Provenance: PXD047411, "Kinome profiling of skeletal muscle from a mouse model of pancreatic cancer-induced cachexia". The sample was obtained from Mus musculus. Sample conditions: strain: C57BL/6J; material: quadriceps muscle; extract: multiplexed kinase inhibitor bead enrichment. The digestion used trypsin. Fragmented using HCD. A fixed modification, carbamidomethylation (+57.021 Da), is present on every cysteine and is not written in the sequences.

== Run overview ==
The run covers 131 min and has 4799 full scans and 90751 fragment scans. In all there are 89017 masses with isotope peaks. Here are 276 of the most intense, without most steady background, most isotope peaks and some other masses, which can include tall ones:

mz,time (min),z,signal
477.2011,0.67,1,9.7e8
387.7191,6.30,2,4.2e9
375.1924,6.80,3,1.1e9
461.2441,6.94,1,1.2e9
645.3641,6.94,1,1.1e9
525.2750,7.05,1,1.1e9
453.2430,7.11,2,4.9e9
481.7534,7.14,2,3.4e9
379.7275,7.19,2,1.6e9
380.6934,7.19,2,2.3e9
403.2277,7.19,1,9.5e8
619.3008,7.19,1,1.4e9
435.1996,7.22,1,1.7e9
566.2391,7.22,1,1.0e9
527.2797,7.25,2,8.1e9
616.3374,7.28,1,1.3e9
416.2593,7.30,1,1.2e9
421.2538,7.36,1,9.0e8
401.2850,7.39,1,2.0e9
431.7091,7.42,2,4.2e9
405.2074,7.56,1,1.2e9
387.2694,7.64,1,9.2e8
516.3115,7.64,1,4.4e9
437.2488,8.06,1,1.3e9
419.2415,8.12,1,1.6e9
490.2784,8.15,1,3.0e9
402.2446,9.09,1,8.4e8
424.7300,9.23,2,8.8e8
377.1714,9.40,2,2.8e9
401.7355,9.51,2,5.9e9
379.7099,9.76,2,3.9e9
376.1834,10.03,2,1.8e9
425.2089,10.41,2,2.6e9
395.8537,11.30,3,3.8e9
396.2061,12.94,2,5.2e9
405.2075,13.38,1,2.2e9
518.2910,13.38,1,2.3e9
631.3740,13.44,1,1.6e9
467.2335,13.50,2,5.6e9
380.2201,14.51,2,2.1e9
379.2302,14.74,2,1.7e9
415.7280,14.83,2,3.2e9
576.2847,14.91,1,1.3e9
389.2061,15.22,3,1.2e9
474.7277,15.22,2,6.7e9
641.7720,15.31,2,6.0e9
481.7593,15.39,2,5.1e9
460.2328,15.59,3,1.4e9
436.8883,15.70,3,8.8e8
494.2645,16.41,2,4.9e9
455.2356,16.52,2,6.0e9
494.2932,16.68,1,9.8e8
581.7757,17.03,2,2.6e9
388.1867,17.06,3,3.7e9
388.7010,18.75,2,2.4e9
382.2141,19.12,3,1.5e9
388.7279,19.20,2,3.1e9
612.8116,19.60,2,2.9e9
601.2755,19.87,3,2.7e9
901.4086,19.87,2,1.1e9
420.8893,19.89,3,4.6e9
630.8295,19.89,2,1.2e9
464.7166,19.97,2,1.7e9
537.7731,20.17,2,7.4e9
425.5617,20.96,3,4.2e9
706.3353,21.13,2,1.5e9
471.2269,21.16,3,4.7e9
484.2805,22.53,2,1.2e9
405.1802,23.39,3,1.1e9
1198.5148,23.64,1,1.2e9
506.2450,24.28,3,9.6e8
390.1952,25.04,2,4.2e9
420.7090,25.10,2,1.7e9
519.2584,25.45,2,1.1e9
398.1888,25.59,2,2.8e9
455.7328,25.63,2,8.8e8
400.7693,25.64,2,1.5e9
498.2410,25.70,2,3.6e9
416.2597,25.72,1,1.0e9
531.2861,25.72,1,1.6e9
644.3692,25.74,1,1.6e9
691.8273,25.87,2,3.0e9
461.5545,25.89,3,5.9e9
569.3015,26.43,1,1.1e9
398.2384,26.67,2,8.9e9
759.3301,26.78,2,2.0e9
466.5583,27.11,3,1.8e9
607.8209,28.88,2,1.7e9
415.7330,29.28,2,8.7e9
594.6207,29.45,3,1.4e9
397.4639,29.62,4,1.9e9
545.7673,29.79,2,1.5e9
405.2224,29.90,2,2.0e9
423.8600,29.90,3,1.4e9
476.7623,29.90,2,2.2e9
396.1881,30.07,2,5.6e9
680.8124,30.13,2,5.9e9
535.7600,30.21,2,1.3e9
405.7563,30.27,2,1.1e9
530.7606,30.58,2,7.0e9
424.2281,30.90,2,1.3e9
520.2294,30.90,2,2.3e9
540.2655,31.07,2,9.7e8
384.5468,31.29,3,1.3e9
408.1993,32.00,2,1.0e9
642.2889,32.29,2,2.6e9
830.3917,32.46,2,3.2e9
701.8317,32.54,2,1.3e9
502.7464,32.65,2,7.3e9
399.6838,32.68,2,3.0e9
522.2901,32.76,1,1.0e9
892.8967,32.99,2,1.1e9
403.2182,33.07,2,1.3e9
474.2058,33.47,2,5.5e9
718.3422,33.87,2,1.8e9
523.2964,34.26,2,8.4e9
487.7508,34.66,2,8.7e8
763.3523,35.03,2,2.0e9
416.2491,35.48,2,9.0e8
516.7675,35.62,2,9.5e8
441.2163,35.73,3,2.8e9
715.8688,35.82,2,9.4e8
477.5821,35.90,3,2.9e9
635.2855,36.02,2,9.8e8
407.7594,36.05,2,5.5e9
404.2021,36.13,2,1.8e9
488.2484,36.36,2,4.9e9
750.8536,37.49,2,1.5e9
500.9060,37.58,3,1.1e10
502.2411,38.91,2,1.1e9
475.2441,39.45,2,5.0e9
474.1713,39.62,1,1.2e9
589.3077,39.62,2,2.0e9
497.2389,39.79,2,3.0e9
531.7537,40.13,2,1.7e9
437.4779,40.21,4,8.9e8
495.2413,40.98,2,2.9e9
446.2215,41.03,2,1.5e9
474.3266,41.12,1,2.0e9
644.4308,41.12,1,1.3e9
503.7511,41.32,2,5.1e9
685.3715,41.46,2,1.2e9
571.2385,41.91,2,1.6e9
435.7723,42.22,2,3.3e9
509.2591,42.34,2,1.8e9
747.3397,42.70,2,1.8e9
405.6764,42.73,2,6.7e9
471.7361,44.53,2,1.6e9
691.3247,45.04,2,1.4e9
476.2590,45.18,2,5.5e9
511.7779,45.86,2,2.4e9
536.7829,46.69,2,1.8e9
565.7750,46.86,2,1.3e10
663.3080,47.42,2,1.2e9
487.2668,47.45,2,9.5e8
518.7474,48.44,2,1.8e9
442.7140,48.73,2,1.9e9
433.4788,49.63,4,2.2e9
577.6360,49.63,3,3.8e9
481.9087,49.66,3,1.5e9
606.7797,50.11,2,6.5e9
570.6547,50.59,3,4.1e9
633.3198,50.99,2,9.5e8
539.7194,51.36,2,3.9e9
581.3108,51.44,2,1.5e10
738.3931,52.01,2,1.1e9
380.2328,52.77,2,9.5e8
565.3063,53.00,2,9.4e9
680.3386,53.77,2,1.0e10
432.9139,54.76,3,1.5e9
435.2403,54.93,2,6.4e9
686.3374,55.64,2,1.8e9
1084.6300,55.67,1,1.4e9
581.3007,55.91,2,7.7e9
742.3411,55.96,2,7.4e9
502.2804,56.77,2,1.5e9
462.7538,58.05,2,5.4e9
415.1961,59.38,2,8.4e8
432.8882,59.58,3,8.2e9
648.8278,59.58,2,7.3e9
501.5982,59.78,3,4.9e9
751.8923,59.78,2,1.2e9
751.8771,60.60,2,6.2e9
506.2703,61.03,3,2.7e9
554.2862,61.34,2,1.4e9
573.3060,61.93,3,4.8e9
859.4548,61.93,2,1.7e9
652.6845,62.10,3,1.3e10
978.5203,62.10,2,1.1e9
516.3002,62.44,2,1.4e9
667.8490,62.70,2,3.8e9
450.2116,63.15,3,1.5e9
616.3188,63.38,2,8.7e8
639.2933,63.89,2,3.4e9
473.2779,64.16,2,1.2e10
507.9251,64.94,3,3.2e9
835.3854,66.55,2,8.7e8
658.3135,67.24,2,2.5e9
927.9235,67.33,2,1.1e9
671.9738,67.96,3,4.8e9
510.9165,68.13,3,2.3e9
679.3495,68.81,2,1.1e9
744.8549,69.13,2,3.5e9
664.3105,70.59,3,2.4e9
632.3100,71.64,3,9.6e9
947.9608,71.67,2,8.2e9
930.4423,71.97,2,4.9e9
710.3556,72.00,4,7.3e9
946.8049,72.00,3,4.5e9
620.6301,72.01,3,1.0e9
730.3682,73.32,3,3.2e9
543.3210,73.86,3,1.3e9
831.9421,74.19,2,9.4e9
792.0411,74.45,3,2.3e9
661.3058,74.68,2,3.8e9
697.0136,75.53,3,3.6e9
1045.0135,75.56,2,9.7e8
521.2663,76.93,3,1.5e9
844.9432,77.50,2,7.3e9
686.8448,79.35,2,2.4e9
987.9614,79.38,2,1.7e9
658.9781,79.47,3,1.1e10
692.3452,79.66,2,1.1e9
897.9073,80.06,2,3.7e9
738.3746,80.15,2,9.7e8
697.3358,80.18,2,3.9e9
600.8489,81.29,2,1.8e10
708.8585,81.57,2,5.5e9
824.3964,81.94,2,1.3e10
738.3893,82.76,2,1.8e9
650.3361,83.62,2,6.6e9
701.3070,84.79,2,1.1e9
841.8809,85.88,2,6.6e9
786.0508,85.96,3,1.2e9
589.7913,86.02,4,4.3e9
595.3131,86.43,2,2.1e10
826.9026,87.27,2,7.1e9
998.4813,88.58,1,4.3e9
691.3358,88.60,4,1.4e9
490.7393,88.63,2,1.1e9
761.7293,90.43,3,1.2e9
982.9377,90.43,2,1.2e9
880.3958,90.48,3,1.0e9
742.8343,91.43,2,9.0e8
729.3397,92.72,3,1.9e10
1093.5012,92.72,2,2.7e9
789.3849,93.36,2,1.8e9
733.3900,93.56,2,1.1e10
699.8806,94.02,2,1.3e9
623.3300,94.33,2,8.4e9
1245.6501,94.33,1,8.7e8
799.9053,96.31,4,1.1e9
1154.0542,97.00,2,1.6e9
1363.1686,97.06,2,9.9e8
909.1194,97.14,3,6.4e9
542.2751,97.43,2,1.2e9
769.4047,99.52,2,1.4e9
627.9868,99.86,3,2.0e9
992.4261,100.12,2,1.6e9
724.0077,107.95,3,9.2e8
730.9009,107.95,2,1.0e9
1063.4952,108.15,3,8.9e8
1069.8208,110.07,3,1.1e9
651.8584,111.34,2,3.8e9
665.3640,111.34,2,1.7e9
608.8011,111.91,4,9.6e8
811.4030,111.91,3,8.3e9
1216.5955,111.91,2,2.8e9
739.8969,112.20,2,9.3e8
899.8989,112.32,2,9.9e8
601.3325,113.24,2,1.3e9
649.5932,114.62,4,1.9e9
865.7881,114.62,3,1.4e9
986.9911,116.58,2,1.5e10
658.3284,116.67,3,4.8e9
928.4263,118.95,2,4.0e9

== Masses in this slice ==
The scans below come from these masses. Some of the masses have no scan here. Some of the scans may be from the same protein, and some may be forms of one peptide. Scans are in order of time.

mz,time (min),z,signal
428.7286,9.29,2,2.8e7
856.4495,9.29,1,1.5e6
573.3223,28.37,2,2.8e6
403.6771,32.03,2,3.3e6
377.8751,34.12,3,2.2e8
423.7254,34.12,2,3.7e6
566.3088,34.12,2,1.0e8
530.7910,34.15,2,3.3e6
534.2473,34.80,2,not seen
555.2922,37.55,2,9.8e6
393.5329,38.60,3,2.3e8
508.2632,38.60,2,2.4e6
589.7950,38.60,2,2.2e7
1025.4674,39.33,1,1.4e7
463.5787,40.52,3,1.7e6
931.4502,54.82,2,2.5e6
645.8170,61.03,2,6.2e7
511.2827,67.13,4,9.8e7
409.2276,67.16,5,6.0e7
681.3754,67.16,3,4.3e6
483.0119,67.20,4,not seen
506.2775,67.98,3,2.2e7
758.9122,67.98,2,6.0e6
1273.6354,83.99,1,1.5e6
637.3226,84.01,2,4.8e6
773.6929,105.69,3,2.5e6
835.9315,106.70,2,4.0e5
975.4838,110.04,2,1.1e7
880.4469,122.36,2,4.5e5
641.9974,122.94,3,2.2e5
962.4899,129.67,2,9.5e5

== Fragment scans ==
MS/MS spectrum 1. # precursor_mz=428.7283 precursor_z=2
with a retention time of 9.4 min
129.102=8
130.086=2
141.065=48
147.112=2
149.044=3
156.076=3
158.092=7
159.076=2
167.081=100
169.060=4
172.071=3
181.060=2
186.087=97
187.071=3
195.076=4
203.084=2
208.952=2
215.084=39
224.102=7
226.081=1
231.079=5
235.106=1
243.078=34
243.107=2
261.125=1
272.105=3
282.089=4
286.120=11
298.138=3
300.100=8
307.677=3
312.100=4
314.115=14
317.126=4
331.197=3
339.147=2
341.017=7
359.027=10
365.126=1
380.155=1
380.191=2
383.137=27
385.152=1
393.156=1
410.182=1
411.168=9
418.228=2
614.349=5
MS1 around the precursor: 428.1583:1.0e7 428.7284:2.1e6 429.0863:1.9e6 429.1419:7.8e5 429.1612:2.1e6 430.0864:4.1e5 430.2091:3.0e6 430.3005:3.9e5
Proposed peptides:
1) NGAPVSPSK, probability 0.90
What each peak is:
ion	m/z
y1-H2O	129.102
y1-NH3	130.086
y1	147.112
b2	172.071
b3-NH3	226.081
b3	243.107
y6++	307.677
y3	331.197
y4	418.228
y6	614.349

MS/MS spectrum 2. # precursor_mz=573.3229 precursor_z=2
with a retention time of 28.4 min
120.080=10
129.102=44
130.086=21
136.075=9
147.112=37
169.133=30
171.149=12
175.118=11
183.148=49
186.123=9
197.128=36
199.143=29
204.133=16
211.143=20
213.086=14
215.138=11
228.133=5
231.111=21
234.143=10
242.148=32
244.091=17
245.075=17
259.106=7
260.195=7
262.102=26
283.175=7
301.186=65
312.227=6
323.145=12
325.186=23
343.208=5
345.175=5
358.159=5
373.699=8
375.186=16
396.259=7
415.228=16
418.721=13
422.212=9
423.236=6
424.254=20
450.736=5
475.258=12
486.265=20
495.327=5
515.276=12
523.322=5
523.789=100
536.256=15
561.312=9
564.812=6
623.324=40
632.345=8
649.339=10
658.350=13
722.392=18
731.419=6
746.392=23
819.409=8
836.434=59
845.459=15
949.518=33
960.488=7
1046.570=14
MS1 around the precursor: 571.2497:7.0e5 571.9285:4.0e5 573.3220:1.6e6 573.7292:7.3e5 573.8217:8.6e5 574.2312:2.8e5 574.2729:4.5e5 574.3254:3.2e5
Proposed peptides:
1) VPINVHANPGK, probability 0.99
What each peak is:
ion	m/z
y1-H2O	129.102
y1-NH3	130.086
y1	147.112
a2	169.133
internal-PI-CO	183.148
y2-H2O	186.123
b2	197.128
y2	204.133
internal-PI	211.143
internal-IN	228.133
y3-H2O	283.175
y3	301.186
internal-HAN	323.145
internal-PIN	325.186
a4	396.259
y4	415.228
y8++	418.721
internal-NVHA	422.212
b8++	423.236
b4	424.254
y9++	475.258
y5	486.265
a5	495.327
y10-NH3++	515.276
b5	523.322
y10++	523.789
internal-PINVH	561.312
p-NH3++	564.812
y6	623.324
internal-PINVHA	632.345
y7	722.392
b7	731.419
y8-NH3	819.409
y8	836.434
b8	845.459
y9	949.518
y10	1046.570

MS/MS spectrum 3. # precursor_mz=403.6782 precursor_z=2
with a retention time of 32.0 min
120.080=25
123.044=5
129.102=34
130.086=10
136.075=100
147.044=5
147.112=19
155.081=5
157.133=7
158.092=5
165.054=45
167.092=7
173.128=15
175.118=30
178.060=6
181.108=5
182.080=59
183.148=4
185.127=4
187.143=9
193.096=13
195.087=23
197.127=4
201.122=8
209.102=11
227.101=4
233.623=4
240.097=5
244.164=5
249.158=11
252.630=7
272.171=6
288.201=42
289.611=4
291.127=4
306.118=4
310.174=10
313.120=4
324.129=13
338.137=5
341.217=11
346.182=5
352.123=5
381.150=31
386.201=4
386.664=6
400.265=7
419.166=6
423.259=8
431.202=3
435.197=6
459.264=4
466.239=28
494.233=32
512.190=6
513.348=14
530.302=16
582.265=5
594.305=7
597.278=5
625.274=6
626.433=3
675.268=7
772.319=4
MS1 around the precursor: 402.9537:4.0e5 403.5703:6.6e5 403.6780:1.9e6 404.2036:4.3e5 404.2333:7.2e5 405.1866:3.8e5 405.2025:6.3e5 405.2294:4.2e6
Proposed peptides:
1) GHEGIMY, probability 0.95
What each peak is:
ion	m/z
Imm-Y	136.075
a2	167.092
y1	182.080
b2	195.087
b3-H2O	306.118
y2	313.120
b3	324.129
b4	381.150
a5	466.239
b5	494.233
a6	597.278
b6	625.274

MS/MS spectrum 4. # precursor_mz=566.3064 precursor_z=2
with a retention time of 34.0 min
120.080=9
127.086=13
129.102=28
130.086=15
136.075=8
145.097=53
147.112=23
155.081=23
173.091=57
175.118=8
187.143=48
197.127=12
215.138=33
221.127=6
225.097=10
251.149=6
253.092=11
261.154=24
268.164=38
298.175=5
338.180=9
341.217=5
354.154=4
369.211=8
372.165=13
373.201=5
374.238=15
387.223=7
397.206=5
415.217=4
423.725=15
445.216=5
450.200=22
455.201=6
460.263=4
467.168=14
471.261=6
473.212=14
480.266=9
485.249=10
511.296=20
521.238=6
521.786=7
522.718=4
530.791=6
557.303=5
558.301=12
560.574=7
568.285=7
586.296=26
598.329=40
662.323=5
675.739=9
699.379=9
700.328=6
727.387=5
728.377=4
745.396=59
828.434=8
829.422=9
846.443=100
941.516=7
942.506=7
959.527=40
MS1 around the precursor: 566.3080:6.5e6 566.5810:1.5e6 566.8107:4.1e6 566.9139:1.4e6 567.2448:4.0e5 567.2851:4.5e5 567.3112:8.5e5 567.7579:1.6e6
Proposed peptides:
1) ATLTFSHLNK, probability 0.99
What each peak is:
ion	m/z
Imm-F	120.080
y1-H2O	129.102
y1-NH3	130.086
a2	145.097
y1	147.112
b2-H2O	155.081
b2	173.091
internal-TL-CO	187.143
internal-TL-H2O	197.127
internal-TL	215.138
internal-SH	225.097
internal-HL	251.149
y2	261.154
b3-H2O	268.164
internal-SHL	338.180
internal-FSH-H2O	354.154
b4-H2O	369.211
internal-FSH	372.165
y6++	373.201
y3	374.238
b4	387.223
y7-NH3++	415.217
y7++	423.725
y8-H2O++	471.261
internal-TFSH	473.212
y8++	480.266
internal-FSHL	485.249
y4	511.296
y9-H2O++	521.786
y9++	530.791
p-H2O++	557.303
y5	598.329
y6-H2O	727.387
y6-NH3	728.377
y6	745.396
y7-H2O	828.434
y7-NH3	829.422
y7	846.443
y8-H2O	941.516
y8-NH3	942.506
y8	959.527

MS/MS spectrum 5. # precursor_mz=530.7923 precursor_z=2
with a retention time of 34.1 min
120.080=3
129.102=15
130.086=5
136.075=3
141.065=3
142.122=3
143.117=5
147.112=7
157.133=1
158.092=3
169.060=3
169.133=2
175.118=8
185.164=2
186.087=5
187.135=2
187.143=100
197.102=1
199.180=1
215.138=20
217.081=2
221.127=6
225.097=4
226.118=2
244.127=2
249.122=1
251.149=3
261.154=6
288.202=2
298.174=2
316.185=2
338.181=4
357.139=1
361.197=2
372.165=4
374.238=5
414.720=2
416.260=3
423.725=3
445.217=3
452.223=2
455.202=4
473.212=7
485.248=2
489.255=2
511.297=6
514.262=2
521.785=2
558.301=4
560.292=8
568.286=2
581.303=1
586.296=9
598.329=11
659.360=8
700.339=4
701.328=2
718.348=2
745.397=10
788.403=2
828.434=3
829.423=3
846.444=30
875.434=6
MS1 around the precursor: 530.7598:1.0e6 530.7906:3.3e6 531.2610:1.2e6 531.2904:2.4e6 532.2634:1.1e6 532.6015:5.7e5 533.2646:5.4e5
Compared with scan 4, the neutral mass is about 71.03 Da lighter. The two peak together, so the shorter may have broken off the longer in the ion source. The peaks in common include scan 4's y1, y2, y3, y4, y5, y6, y7 and y7++. Moved by the same mass: that scan's b4 to 316.185 (b3 here).
Proposed peptides:
1) TLTFSHLNK, probability 0.99
What each peak is:
ion	m/z
Imm-F	120.080
y1-H2O	129.102
y1-NH3	130.086
y1	147.112
a2	187.143
internal-SH-CO	197.102
b2	215.138
internal-TF-CO	221.127
internal-SH	225.097
y2-NH3	244.127
internal-TF	249.122
internal-HL	251.149
y2	261.154
b3-H2O	298.174
b3	316.185
internal-SHL	338.181
internal-FSH	372.165
y3	374.238
y7-H2O++	414.720
y7++	423.725
internal-SHLN	452.223
internal-TFSH	473.212
internal-FSHL	485.248
y4	511.297
p-H2O++	521.785
y5-NH3	581.303
y5	598.329
y6	745.397
y7-H2O	828.434
y7-NH3	829.423
y7	846.444

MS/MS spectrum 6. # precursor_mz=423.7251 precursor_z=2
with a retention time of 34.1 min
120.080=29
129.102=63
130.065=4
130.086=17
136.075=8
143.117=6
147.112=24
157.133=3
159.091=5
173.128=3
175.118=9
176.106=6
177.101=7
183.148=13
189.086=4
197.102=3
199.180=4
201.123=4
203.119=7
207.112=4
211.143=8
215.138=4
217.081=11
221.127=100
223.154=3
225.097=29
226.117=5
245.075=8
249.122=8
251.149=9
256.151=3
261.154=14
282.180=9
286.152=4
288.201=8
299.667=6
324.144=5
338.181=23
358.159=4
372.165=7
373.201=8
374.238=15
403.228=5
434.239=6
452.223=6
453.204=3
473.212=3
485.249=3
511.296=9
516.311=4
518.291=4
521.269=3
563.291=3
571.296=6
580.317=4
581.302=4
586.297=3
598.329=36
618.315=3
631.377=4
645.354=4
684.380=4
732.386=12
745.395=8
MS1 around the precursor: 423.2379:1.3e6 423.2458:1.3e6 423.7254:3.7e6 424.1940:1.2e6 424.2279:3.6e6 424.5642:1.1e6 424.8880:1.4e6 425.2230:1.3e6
Compared with scan 5, this peptide measures about 214.13 Da lighter. The two peak together, so the shorter may have broken off the longer in the ion source. The peaks in common include that scan's y1, y2, y3, y4, y5 and y6.
Proposed peptides:
1) TFSHLNK, probability 0.99
What each peak is:
ion	m/z
Imm-F	120.080
y1-H2O	129.102
y1-NH3	130.086
y1	147.112
internal-SH-CO	197.102
a2	221.127
internal-HL-CO	223.154
internal-SH	225.097
b2	249.122
internal-HL	251.149
y4++	256.151
y2	261.154
y5++	299.667
internal-SHL	338.181
internal-FSH	372.165
y6++	373.201
y3	374.238
internal-SHLN	452.223
b4	473.212
internal-FSHL	485.249
y4	511.296
y5-H2O	580.317
y5-NH3	581.302
b5	586.297
y5	598.329
y6	745.395

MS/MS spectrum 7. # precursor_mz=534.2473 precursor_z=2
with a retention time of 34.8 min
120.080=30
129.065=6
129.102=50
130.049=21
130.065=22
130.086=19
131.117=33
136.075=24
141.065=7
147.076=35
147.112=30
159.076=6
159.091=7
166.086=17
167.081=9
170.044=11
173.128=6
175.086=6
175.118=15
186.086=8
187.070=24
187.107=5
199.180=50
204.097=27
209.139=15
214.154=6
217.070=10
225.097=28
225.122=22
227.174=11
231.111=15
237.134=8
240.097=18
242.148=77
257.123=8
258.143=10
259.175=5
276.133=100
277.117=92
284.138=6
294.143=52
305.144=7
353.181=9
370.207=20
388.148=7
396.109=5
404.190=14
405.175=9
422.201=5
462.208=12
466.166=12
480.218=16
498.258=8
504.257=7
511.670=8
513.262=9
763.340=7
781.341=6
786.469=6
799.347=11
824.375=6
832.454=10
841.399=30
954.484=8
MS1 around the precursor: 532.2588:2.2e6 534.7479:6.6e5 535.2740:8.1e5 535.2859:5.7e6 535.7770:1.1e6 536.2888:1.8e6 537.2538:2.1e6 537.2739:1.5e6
Proposed peptides:
1) SHPSAPWTGQ, probability 0.99
What each peak is:
ion	m/z
y1-H2O	129.065
y1-NH3	130.049
y1	147.076
Imm-W	159.091
y2-H2O	186.086
y2-NH3	187.070
y2	204.097
b2	225.097
y3	305.144
b5-H2O	462.208
b5	480.218

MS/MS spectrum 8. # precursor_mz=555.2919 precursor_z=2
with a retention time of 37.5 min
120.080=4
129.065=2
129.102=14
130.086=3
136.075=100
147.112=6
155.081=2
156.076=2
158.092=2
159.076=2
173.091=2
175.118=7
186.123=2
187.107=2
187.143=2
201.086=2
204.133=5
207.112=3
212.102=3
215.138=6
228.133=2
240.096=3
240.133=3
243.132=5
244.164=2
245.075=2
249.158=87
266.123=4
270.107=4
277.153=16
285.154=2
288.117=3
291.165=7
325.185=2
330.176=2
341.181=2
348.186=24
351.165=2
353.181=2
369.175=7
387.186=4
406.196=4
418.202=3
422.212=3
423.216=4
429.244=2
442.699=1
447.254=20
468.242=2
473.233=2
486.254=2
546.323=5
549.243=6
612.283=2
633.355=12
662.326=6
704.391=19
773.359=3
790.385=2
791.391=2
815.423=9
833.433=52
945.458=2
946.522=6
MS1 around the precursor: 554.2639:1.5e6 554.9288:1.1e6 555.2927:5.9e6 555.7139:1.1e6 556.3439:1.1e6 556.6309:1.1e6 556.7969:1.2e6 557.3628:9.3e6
Proposed peptides:
1) YIEASVVGSGK, probability 0.99
What each peak is:
ion	m/z
y1-H2O	129.102
y1-NH3	130.086
Imm-Y	136.075
y1	147.112
internal-AS	159.076
internal-EA-CO	173.091
y2-H2O	186.123
y2-NH3	187.107
internal-EA	201.086
y2	204.133
internal-IE-CO	215.138
internal-IE	243.132
a2	249.158
internal-EAS-H2O	270.107
b2	277.153
internal-EAS	288.117
y3	291.165
y4-H2O	330.176
y4	348.186
internal-EASV	387.186
b3	406.196
y5-H2O	429.244
y5	447.254
y6	546.323
y7	633.355
y8	704.391
y9-H2O	815.423
y9	833.433
b10-H2O	945.458
y10	946.522

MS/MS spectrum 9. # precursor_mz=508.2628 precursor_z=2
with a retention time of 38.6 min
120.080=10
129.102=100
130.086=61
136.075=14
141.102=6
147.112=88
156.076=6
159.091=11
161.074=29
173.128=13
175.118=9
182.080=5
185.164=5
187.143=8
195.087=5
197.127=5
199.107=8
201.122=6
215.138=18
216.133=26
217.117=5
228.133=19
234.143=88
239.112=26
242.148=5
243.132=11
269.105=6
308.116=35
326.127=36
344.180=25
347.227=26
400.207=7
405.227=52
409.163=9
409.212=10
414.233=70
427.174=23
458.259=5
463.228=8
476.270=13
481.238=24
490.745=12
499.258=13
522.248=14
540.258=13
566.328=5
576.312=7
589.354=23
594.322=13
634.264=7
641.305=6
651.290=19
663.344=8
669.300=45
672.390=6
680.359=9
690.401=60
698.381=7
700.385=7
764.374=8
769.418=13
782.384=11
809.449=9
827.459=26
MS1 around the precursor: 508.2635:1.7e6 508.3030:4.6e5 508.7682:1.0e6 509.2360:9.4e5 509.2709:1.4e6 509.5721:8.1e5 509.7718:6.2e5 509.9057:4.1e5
Proposed peptides:
1) GMHTLEISK, probability 0.99
What each peak is:
ion	m/z
y1-H2O	129.102
y1-NH3	130.086
y1	147.112
a2	161.074
internal-IS-CO	173.128
internal-TL-CO	187.143
internal-TL-H2O	197.127
internal-IS	201.122
internal-TL	215.138
y2-H2O	216.133
y2-NH3	217.117
y2	234.143
internal-HT	239.112
internal-LE	243.132
internal-MH	269.105
b3-H2O	308.116
b3	326.127
internal-TLE	344.180
y3	347.227
y7-H2O++	405.227
b4-H2O	409.163
y7++	414.233
b4	427.174
y4-H2O	458.259
y4	476.270
internal-HTLE	481.238
p-H2O++	499.258
b5-H2O	522.248
b5	540.258
y5	589.354
a6	641.305
b6-H2O	651.290
b6	669.300
y6-H2O	672.390
y6	690.401
b7-H2O	764.374
b7	782.384
y7-H2O	809.449
y7	827.459

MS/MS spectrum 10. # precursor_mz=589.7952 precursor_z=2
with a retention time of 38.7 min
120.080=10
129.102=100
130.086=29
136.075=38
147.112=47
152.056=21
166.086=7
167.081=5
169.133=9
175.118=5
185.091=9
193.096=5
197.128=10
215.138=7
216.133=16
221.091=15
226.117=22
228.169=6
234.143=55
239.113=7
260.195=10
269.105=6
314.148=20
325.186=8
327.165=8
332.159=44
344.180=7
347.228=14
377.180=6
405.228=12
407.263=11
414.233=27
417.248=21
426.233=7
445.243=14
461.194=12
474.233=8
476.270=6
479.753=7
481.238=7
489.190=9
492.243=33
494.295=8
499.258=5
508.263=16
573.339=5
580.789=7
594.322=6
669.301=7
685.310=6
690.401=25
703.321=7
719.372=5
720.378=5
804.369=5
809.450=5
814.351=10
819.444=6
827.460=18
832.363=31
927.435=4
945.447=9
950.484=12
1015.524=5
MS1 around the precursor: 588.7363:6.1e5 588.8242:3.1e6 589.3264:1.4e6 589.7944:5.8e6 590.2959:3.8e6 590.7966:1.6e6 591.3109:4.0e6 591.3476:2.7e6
Against scan 9, this peptide measures about 163.06 Da heavier. The two peak together, so the shorter may have broken off the longer in the ion source. Shared peaks include scan 9's y1, y2, y3, y4, y6, y7 and y7++. Shifted by that mass: scan 9's b3 to 489.190 (b4 here), b5 to 703.321 (b6 here), b6 to 832.363 (b7 here), b7 to 945.447 (b8 here).
Proposed peptides:
1) YGMHTLEISK, probability 0.99
What each peak is:
ion	m/z
y1-H2O	129.102
y1-NH3	130.086
Imm-Y	136.075
y1	147.112
a2	193.096
internal-TL-H2O	197.128
internal-TL	215.138
y2-H2O	216.133
b2	221.091
y2	234.143
internal-HT	239.113
internal-MH	269.105
internal-TLE	344.180
y3	347.228
y7-H2O++	405.228
y7++	414.233
a4	461.194
y4	476.270
y8++	479.753
internal-HTLE	481.238
b4	489.190
y9-H2O++	499.258
y9++	508.263
p-H2O++	580.789
b6-H2O	685.310
y6	690.401
b6	703.321
a7	804.369
y7-H2O	809.450
b7-H2O	814.351
y7	827.460
b7	832.363
b8-H2O	927.435
b8	945.447
y9	1015.524

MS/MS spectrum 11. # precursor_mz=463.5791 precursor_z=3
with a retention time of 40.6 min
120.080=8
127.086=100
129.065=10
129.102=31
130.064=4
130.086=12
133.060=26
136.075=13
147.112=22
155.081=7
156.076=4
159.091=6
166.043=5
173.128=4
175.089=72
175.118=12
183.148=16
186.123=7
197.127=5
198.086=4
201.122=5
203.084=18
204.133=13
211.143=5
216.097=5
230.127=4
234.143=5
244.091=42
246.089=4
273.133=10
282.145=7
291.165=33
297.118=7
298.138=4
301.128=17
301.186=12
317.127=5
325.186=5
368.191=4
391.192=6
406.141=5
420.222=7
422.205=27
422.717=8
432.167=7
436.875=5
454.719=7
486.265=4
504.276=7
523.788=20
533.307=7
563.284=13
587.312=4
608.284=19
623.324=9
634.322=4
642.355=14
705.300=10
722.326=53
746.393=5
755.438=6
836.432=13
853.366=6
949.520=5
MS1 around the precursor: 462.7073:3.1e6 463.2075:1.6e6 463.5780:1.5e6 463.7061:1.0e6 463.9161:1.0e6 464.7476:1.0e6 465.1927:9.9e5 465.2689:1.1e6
Relative to scan 2, the neutral mass is about 243.08 Da heavier. Shared peaks include that scan's y1, y2, y3, y5, y6, y8, y9 and y10++.
Proposed peptides:
1) N(+0.98)QVPINVHANPGK, probability 0.65
2) NQ(+0.98)VPINVHANPGK, probability 0.30
What each peak is, assuming the first:
ion	m/z
y1-H2O	129.102
y1-NH3	130.086
y1	147.112
y2-H2O	186.123
y2	204.133
a2	216.097
b2	244.091
y3	301.186
internal-QVP	325.186
b4-H2O	422.205
y5	486.265
y10++	523.788
y6	623.324
y8	836.432
y9	949.520

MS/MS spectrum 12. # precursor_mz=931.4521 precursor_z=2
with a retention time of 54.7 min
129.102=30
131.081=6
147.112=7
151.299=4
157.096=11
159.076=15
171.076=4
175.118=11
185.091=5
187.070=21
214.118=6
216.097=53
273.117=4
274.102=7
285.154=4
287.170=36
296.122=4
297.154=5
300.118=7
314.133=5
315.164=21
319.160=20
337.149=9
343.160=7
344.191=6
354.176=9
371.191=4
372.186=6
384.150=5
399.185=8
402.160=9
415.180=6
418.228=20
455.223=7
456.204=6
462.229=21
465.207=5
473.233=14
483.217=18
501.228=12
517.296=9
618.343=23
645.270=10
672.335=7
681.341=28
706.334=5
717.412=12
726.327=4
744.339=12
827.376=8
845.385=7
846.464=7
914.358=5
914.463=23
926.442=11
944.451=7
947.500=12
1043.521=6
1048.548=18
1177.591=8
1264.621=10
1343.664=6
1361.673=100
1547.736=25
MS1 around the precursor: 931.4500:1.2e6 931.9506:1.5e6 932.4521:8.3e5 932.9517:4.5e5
Proposed peptides:
1) SAGVGEPSETTEVTVVGDK, probability 0.99
What each peak is:
ion	m/z
y1-H2O	129.102
a2	131.081
y1	147.112
internal-GV	157.096
b2	159.076
internal-PS	185.091
internal-GE	187.070
internal-GVG	214.118
b3	216.097
internal-AGVG	285.154
a4	287.170
internal-EPS-H2O	296.122
b4-H2O	297.154
internal-EPS	314.133
b4	315.164
y3	319.160
internal-GVGE	343.160
a5	344.191
b5-H2O	354.176
internal-VVGD	371.191
b5	372.186
internal-PSET	415.180
y4	418.228
a6	473.233
b6-H2O	483.217
b6	501.228
y5	517.296
y6	618.343
internal-PSETTE	645.270
y13-H2O++	672.335
y13++	681.341
y7	717.412
y9	947.500
y10	1048.548
y11	1177.591
y12	1264.621
y13-H2O	1343.664
y13	1361.673
y15	1547.736

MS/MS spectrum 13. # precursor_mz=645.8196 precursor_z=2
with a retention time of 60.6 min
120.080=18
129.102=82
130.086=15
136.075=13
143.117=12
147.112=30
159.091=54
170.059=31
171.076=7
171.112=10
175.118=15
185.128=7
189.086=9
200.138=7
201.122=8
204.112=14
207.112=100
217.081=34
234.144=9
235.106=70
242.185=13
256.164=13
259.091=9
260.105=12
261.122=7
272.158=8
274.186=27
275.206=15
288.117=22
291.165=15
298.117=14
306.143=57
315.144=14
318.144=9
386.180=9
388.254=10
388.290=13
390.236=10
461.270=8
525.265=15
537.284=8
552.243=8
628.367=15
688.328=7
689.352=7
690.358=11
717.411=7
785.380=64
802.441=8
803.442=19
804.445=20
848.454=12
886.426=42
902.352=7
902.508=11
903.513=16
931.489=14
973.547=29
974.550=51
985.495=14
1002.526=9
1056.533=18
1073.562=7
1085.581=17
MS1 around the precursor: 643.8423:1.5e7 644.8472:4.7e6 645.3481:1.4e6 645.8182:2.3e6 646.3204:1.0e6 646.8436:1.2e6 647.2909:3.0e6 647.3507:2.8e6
Proposed peptides:
1) SFAVTPYGYASK, probability 0.99
What each peak is:
ion	m/z
Imm-F	120.080
y1-H2O	129.102
y1-NH3	130.086
Imm-Y	136.075
y1	147.112
a2	207.112
y2	234.144
b2	235.106
internal-AVT	272.158
b3	306.143
internal-PYG	318.144
y5	525.265
internal-PYGYA	552.243
y6	688.328
y7	785.380
y8	886.426
y9	985.495
y10	1056.533

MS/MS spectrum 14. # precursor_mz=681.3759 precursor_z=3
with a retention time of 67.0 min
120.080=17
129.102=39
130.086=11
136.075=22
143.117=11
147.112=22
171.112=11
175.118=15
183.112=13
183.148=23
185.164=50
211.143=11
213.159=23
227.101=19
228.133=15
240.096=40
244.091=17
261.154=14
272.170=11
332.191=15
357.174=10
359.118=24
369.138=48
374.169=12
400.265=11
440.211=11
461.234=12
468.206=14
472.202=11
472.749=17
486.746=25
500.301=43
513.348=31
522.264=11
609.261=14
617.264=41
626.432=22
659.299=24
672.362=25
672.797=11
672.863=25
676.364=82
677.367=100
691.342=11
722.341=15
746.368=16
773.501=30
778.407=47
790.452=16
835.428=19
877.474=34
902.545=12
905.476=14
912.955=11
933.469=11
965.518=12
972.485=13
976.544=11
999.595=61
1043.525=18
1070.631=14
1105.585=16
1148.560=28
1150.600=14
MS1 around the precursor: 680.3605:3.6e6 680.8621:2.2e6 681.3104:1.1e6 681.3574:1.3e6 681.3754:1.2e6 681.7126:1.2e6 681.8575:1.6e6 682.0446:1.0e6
Proposed peptides:
1) LNEDHLLHAPEFIIKPR, probability 0.99
What each peak is:
ion	m/z
Imm-F	120.080
y1	175.118
b2	228.133
y2	272.170
b3	357.174
internal-NED	359.118
internal-PEF	374.169
y3	400.265
b4	472.202
b8++	486.746
y8++	500.301
y4	513.348
b9++	522.264
b5	609.261
y5	626.432
b6	722.341
y6	773.501
b7	835.428
y7	902.545
b8	972.485
y8	999.595
b9	1043.525
y9	1070.631

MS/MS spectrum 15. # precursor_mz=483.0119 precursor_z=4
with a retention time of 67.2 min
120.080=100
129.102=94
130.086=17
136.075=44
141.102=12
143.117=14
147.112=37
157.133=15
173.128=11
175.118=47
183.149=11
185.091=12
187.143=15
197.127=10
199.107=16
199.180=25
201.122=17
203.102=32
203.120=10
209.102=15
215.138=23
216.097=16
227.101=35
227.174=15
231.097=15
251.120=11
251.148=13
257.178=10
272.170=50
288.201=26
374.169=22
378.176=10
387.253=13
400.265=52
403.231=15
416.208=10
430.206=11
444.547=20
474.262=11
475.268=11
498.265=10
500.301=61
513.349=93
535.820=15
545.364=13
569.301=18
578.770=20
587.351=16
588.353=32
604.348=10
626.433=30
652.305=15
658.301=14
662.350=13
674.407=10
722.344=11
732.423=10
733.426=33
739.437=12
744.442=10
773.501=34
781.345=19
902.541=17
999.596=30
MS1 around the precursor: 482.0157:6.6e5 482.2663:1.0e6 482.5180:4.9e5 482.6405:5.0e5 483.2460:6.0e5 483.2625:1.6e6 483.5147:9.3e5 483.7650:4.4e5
Compared with scan 14, this peptide measures about 113.09 Da lighter. The peaks in common include scan 14's y2, y3, y4, y5, y6, y7, y8 and y8++. Moved by the same mass, divided by the ion's charge: that scan's b7 to 722.344 (b6 here), b8++ to 430.206 (b7++ here).
Proposed peptides:
1) NEDHLLHAPEFIIKPR, probability 0.99
What each peak is:
ion	m/z
Imm-F	120.080
y1	175.118
internal-PE-CO	199.107
internal-LL-CO	199.180
internal-HA	209.102
a2	216.097
internal-PE	227.101
internal-LL	227.174
internal-HL	251.148
y4++	257.178
y2	272.170
internal-PEF	374.169
y6++	387.253
y3	400.265
y10+++	403.231
b7++	430.206
y8++	500.301
y4	513.349
y9++	535.820
b10++	578.770
y10++	604.348
y5	626.433
b11++	652.305
b6	722.344
y6	773.501
y7	902.541
y8	999.596

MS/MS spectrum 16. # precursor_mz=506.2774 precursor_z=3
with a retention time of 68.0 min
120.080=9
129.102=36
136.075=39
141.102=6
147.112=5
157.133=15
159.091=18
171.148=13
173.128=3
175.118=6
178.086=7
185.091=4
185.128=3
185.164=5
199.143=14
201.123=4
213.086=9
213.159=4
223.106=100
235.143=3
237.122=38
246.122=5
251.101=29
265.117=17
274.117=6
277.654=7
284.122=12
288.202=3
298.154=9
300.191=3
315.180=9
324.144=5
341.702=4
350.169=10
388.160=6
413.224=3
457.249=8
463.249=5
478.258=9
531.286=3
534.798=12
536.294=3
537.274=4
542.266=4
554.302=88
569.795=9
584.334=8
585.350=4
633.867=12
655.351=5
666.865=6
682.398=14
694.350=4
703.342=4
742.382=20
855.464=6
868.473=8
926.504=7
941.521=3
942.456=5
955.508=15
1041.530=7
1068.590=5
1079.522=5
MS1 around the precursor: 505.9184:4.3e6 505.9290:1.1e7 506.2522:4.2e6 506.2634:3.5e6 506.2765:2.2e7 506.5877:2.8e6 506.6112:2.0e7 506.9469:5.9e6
Proposed peptides:
1) SYVVLSWKPPGQR, probability 0.99
What each peak is:
ion	m/z
Imm-Y	136.075
Imm-W	159.091
internal-VV-CO	171.148
internal-LS-CO	173.128
y1	175.118
internal-VL-CO	185.164
internal-VV	199.143
internal-LS	201.123
internal-VL	213.159
a2	223.106
internal-SW-CO	246.122
b2	251.101
internal-SW	274.117
y5++	277.654
internal-VLS	300.191
internal-WK	315.180
y6++	341.702
b3	350.169
y4	457.249
y8++	478.258
y9++	534.798
y5-NH3	537.274
y5	554.302
y10++	584.334
y11++	633.867
y6	682.398
y7	868.473
y8	955.508
y9	1068.590

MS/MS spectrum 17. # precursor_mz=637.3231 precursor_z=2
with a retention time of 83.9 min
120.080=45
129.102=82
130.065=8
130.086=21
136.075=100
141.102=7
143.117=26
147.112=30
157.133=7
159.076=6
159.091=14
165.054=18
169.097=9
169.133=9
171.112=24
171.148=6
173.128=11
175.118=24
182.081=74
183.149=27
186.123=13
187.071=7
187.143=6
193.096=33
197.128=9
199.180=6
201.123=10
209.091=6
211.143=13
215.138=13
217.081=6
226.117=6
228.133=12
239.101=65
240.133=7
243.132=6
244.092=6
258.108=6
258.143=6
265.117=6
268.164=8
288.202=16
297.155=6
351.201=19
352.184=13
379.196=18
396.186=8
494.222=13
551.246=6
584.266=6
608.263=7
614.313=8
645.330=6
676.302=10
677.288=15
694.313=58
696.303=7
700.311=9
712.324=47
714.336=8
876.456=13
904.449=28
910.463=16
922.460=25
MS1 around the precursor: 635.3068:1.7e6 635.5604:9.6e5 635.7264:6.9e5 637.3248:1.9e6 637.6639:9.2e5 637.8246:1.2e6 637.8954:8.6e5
Proposed peptides:
1) QPAVDGGSPILGY, probability 0.99
What each peak is:
ion	m/z
Imm-Y	136.075
internal-PA-CO	141.102
internal-AV-CO	143.117
internal-PA	169.097
internal-AV	171.112
y1	182.081
internal-PI-CO	183.149
b2-NH3	209.091
internal-PI	211.143
b2	226.117
y2	239.101
internal-PAV	268.164
b3	297.155
y3	352.184
b4-NH3	379.196
b5-NH3	494.222
b6-NH3	551.246
b7-NH3	608.263
b8-H2O	694.313
b8	712.324
b10-H2O	904.449
b10	922.460

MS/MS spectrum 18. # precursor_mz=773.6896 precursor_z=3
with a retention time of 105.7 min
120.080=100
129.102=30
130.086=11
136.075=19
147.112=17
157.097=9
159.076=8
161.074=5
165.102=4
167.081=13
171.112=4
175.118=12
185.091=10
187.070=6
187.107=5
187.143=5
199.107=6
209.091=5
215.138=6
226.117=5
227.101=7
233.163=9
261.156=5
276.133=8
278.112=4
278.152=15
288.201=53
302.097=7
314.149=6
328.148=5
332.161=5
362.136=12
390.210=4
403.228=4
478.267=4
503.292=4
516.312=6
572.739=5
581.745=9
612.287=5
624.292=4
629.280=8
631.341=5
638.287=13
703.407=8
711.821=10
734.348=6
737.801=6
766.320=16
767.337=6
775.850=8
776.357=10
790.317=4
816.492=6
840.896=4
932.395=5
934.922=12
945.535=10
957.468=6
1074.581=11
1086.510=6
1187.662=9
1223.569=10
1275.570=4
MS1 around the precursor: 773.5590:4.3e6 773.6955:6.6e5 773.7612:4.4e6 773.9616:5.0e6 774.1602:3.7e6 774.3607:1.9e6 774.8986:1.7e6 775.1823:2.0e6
Proposed peptides: no reliable match

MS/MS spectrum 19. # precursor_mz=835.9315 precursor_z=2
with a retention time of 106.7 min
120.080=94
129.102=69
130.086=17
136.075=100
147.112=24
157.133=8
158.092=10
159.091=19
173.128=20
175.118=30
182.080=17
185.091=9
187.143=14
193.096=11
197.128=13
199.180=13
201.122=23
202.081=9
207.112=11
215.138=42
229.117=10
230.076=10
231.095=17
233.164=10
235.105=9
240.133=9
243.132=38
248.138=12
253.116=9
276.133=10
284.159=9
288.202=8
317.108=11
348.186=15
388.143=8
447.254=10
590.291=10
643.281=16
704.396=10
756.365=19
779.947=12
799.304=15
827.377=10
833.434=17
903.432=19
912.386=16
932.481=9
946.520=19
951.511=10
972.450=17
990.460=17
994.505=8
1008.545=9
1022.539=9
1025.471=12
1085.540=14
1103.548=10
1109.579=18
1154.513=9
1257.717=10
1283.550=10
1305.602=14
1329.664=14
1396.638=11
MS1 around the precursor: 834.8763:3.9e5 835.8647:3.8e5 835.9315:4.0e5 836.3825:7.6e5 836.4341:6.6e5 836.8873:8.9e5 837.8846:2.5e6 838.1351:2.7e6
Relative to scan 8, this peptide measures about 561.28 Da heavier. The peaks in common include that scan's y1, y4, y5, y8, y9 and y10.
Proposed peptides:
1) ELVGYYIEASVVGSGK, probability 0.98
What each peak is:
ion	m/z
y1-H2O	129.102
y1-NH3	130.086
Imm-Y	136.075
y1	147.112
internal-GSG	202.081
a2	215.138
b2	243.132
y4	348.186
y5	447.254
y8	704.396
y9	833.434
y10	946.520
y11	1109.579
y13	1329.664

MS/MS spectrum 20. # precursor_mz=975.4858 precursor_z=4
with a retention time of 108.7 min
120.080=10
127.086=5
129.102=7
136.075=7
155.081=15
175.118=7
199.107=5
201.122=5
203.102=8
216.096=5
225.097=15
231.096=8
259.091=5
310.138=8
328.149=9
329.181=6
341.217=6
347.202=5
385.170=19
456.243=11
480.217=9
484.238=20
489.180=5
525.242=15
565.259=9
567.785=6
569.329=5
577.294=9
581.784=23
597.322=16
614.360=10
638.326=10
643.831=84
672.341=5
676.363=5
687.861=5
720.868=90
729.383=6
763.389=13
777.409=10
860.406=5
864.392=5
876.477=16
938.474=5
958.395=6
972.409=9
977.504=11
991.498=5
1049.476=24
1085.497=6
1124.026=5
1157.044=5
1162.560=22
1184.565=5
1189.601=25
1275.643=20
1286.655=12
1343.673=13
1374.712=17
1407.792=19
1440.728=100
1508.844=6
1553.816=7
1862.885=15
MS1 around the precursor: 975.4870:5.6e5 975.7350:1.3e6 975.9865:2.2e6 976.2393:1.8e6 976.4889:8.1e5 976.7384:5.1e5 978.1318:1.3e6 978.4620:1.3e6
Proposed peptides:
1) SHPSAPWTGQIIVTEEEPTEGVIPGPPTDLSVTEATR, probability 0.99
What each peak is:
ion	m/z
internal-PG-CO	127.086
internal-PG	155.081
y1	175.118
internal-PT	199.107
internal-VT	201.122
internal-TE-CO	203.102
b2	225.097
internal-TE	231.096
internal-EE	259.091
internal-EPT-H2O	310.138
internal-EPT	328.149
y3	347.202
internal-PTEG	385.170
b5	480.217
internal-PTEGV	484.238
internal-TEEE	489.180
b10++	525.242
internal-PGPPTD	565.259
y5	577.294
b11++	581.784
internal-PTEGVI	597.322
b12++	638.326
y12++	643.831
y13++	672.341
y6	676.363
b13++	687.861
y14++	720.868
b14-H2O++	729.383
y7	763.389
y15++	777.409
b8	864.392
y8	876.477
y9	991.498
b10	1049.476
b21++	1124.026
b11	1162.560
y11	1189.601
b12	1275.643
y12	1286.655
y13	1343.673
b13	1374.712
y14	1440.728
y15	1553.816
b17	1862.885

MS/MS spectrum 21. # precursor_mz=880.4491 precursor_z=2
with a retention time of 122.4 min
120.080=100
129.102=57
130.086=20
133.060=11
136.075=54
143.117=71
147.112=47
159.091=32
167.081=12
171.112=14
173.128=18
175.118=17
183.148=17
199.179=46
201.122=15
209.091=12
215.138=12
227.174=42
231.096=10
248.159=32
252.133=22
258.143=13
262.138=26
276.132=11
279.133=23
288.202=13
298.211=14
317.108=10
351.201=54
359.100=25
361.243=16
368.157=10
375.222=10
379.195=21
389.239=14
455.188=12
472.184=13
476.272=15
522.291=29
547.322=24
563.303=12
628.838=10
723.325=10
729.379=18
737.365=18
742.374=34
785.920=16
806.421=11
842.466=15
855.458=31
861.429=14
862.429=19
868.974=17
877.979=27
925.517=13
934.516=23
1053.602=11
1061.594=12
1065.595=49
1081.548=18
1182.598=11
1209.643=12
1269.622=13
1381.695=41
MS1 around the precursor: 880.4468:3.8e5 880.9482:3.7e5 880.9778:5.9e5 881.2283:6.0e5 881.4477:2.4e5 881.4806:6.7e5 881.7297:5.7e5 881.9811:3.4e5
Proposed peptides:
1) (-17.03)-QPAVDGGSPILGYFIDK, probability 0.99
What each peak is:
ion	m/z
Imm-F	120.080
y1-H2O	129.102
y1-NH3	130.086
Imm-Y	136.075
y1	147.112
b2	209.091
a3	252.133
y2	262.138
internal-DGGS	317.108
a4	351.201
internal-GYF	368.157
y3	375.222
b4	379.195
y4	522.291
y6	742.374
y7	855.458
y9	1065.595
y11	1209.643
y13	1381.695
Probably co-isolated: IIAPPERKYSVWIGGSILASLSTFQQMWITK [z=4] - b2 227.174, y2 248.159, b3 298.211, y3 361.243, y4 547.322, y6 806.421, y8 1081.548, y9 1182.598, y10 1269.622

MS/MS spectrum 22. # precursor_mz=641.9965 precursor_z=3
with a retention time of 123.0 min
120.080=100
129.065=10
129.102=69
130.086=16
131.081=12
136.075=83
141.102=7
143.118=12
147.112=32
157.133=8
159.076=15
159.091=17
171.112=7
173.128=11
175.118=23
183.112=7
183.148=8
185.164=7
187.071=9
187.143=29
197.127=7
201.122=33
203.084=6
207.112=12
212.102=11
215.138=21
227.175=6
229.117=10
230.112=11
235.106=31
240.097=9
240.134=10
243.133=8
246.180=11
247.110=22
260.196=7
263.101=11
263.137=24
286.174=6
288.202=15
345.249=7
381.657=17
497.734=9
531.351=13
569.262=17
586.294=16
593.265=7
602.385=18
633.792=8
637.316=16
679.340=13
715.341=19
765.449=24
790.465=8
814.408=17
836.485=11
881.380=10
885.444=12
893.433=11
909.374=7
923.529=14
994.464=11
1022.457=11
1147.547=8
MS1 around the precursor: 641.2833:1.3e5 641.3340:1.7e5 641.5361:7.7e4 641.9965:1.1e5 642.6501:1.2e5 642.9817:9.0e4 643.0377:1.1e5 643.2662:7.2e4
Proposed peptides:
1) ASAMNVQGELSAYASVVVK, probability 0.99
What each peak is:
ion	m/z
y1-H2O	129.102
y1-NH3	130.086
a2	131.081
Imm-Y	136.075
y1	147.112
b2	159.076
y3++	173.128
b3-H2O	212.102
b3	230.112
y2	246.180
internal-SVV	286.174
y3	345.249
y5	531.351
y6	602.385
y7	765.449
y8	836.485

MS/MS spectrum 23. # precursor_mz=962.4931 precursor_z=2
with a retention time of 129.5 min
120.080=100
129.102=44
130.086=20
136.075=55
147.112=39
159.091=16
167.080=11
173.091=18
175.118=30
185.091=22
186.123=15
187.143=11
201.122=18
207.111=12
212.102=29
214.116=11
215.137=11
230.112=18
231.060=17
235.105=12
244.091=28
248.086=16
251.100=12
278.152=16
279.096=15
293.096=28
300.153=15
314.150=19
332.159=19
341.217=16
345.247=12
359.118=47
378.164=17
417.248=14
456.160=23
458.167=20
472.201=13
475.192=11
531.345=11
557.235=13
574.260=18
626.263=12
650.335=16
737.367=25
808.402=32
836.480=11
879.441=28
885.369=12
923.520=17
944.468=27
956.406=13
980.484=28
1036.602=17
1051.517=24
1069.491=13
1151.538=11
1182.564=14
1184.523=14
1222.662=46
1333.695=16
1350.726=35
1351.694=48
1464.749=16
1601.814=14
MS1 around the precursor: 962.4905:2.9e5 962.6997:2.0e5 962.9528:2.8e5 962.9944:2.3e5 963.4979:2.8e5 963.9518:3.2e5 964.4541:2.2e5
The same neutral mass as scan 22, in a different charge state, but 6 min later. Recurring here: scan 22's b3, y1, y3, y5 and y8.
Proposed peptides:
1) ASAMNVQGELSAYASVVVK, probability 0.99
What each peak is:
ion	m/z
y1-H2O	129.102
y1-NH3	130.086
Imm-Y	136.075
y1	147.112
b3-H2O	212.102
b3	230.112
internal-GEL	300.153
y3	345.247
b5-NH3	458.167
b5	475.192
y5	531.345
b6-NH3	557.235
b6	574.260
y8	836.480
y9	923.520
y10	1036.602
y12	1222.662
y13-NH3	1333.695
y13	1350.726

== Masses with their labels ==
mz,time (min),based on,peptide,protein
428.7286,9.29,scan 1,NGAPVSPSK,Myom1
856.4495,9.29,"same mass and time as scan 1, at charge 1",NGAPVSPSK,Myom1
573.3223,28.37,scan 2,VPINVHANPGK,Myom1
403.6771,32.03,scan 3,GHEGIMY,Myom1
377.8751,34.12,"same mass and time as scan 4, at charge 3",ATLTFSHLNK,Myom1
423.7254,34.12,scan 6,TFSHLNK,Myom1
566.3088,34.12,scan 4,ATLTFSHLNK,Myom1
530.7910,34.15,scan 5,TLTFSHLNK,Myom1
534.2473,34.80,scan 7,SHPSAPWTGQ,Myom1
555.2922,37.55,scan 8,YIEASVVGSGK,Myom1
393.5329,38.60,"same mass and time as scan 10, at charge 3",YGMHTLEISK,Myom1
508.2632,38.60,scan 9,GMHTLEISK,Myom1
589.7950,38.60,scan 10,YGMHTLEISK,Myom1
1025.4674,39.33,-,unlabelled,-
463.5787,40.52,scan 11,N(+0.98)QVPINVHANPGK (site uncertain),Myom1
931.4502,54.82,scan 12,SAGVGEPSETTEVTVVGDK,Myom1
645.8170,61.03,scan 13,SFAVTPYGYASK,Myom1
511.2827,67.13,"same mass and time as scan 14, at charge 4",LNEDHLLHAPEFIIKPR,Myom1
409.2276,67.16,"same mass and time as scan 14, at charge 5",LNEDHLLHAPEFIIKPR,Myom1
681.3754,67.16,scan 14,LNEDHLLHAPEFIIKPR,Myom1
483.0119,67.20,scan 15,NEDHLLHAPEFIIKPR,Myom1
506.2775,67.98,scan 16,SYVVLSWKPPGQR,Myom1
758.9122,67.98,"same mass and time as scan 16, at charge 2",SYVVLSWKPPGQR,Myom1
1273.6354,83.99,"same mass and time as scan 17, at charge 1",QPAVDGGSPILGY,Myom1
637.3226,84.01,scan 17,QPAVDGGSPILGY,Myom1
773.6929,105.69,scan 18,unlabelled,-
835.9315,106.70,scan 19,ELVGYYIEASVVGSGK,Myom1
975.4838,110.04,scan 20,SHPSAPWTGQIIVTEEEPTEGVIPGPPTDLSVTEATR,Myom1
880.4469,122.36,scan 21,(-17.03)-QPAVDGGSPILGYFIDK,Myom1
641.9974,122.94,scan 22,ASAMNVQGELSAYASVVVK,Myom1
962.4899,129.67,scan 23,ASAMNVQGELSAYASVVVK,Myom1

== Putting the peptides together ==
- Scans 1, 2, 3, 4, 5, 6, 7, 8, 9, 10, 11, 12, 13, 14, 15, 16, 17, 19, 20, 21, 22 and 23: 21 peptides of Myomesin-1 (Myom1, Q62234). These scans cover residues 249-265, 294-306, 313-322, 333-351, 371-382, 426-434, 445-454, 512-528, 595-651, 697-715 and 747-762 of its 1667 residues.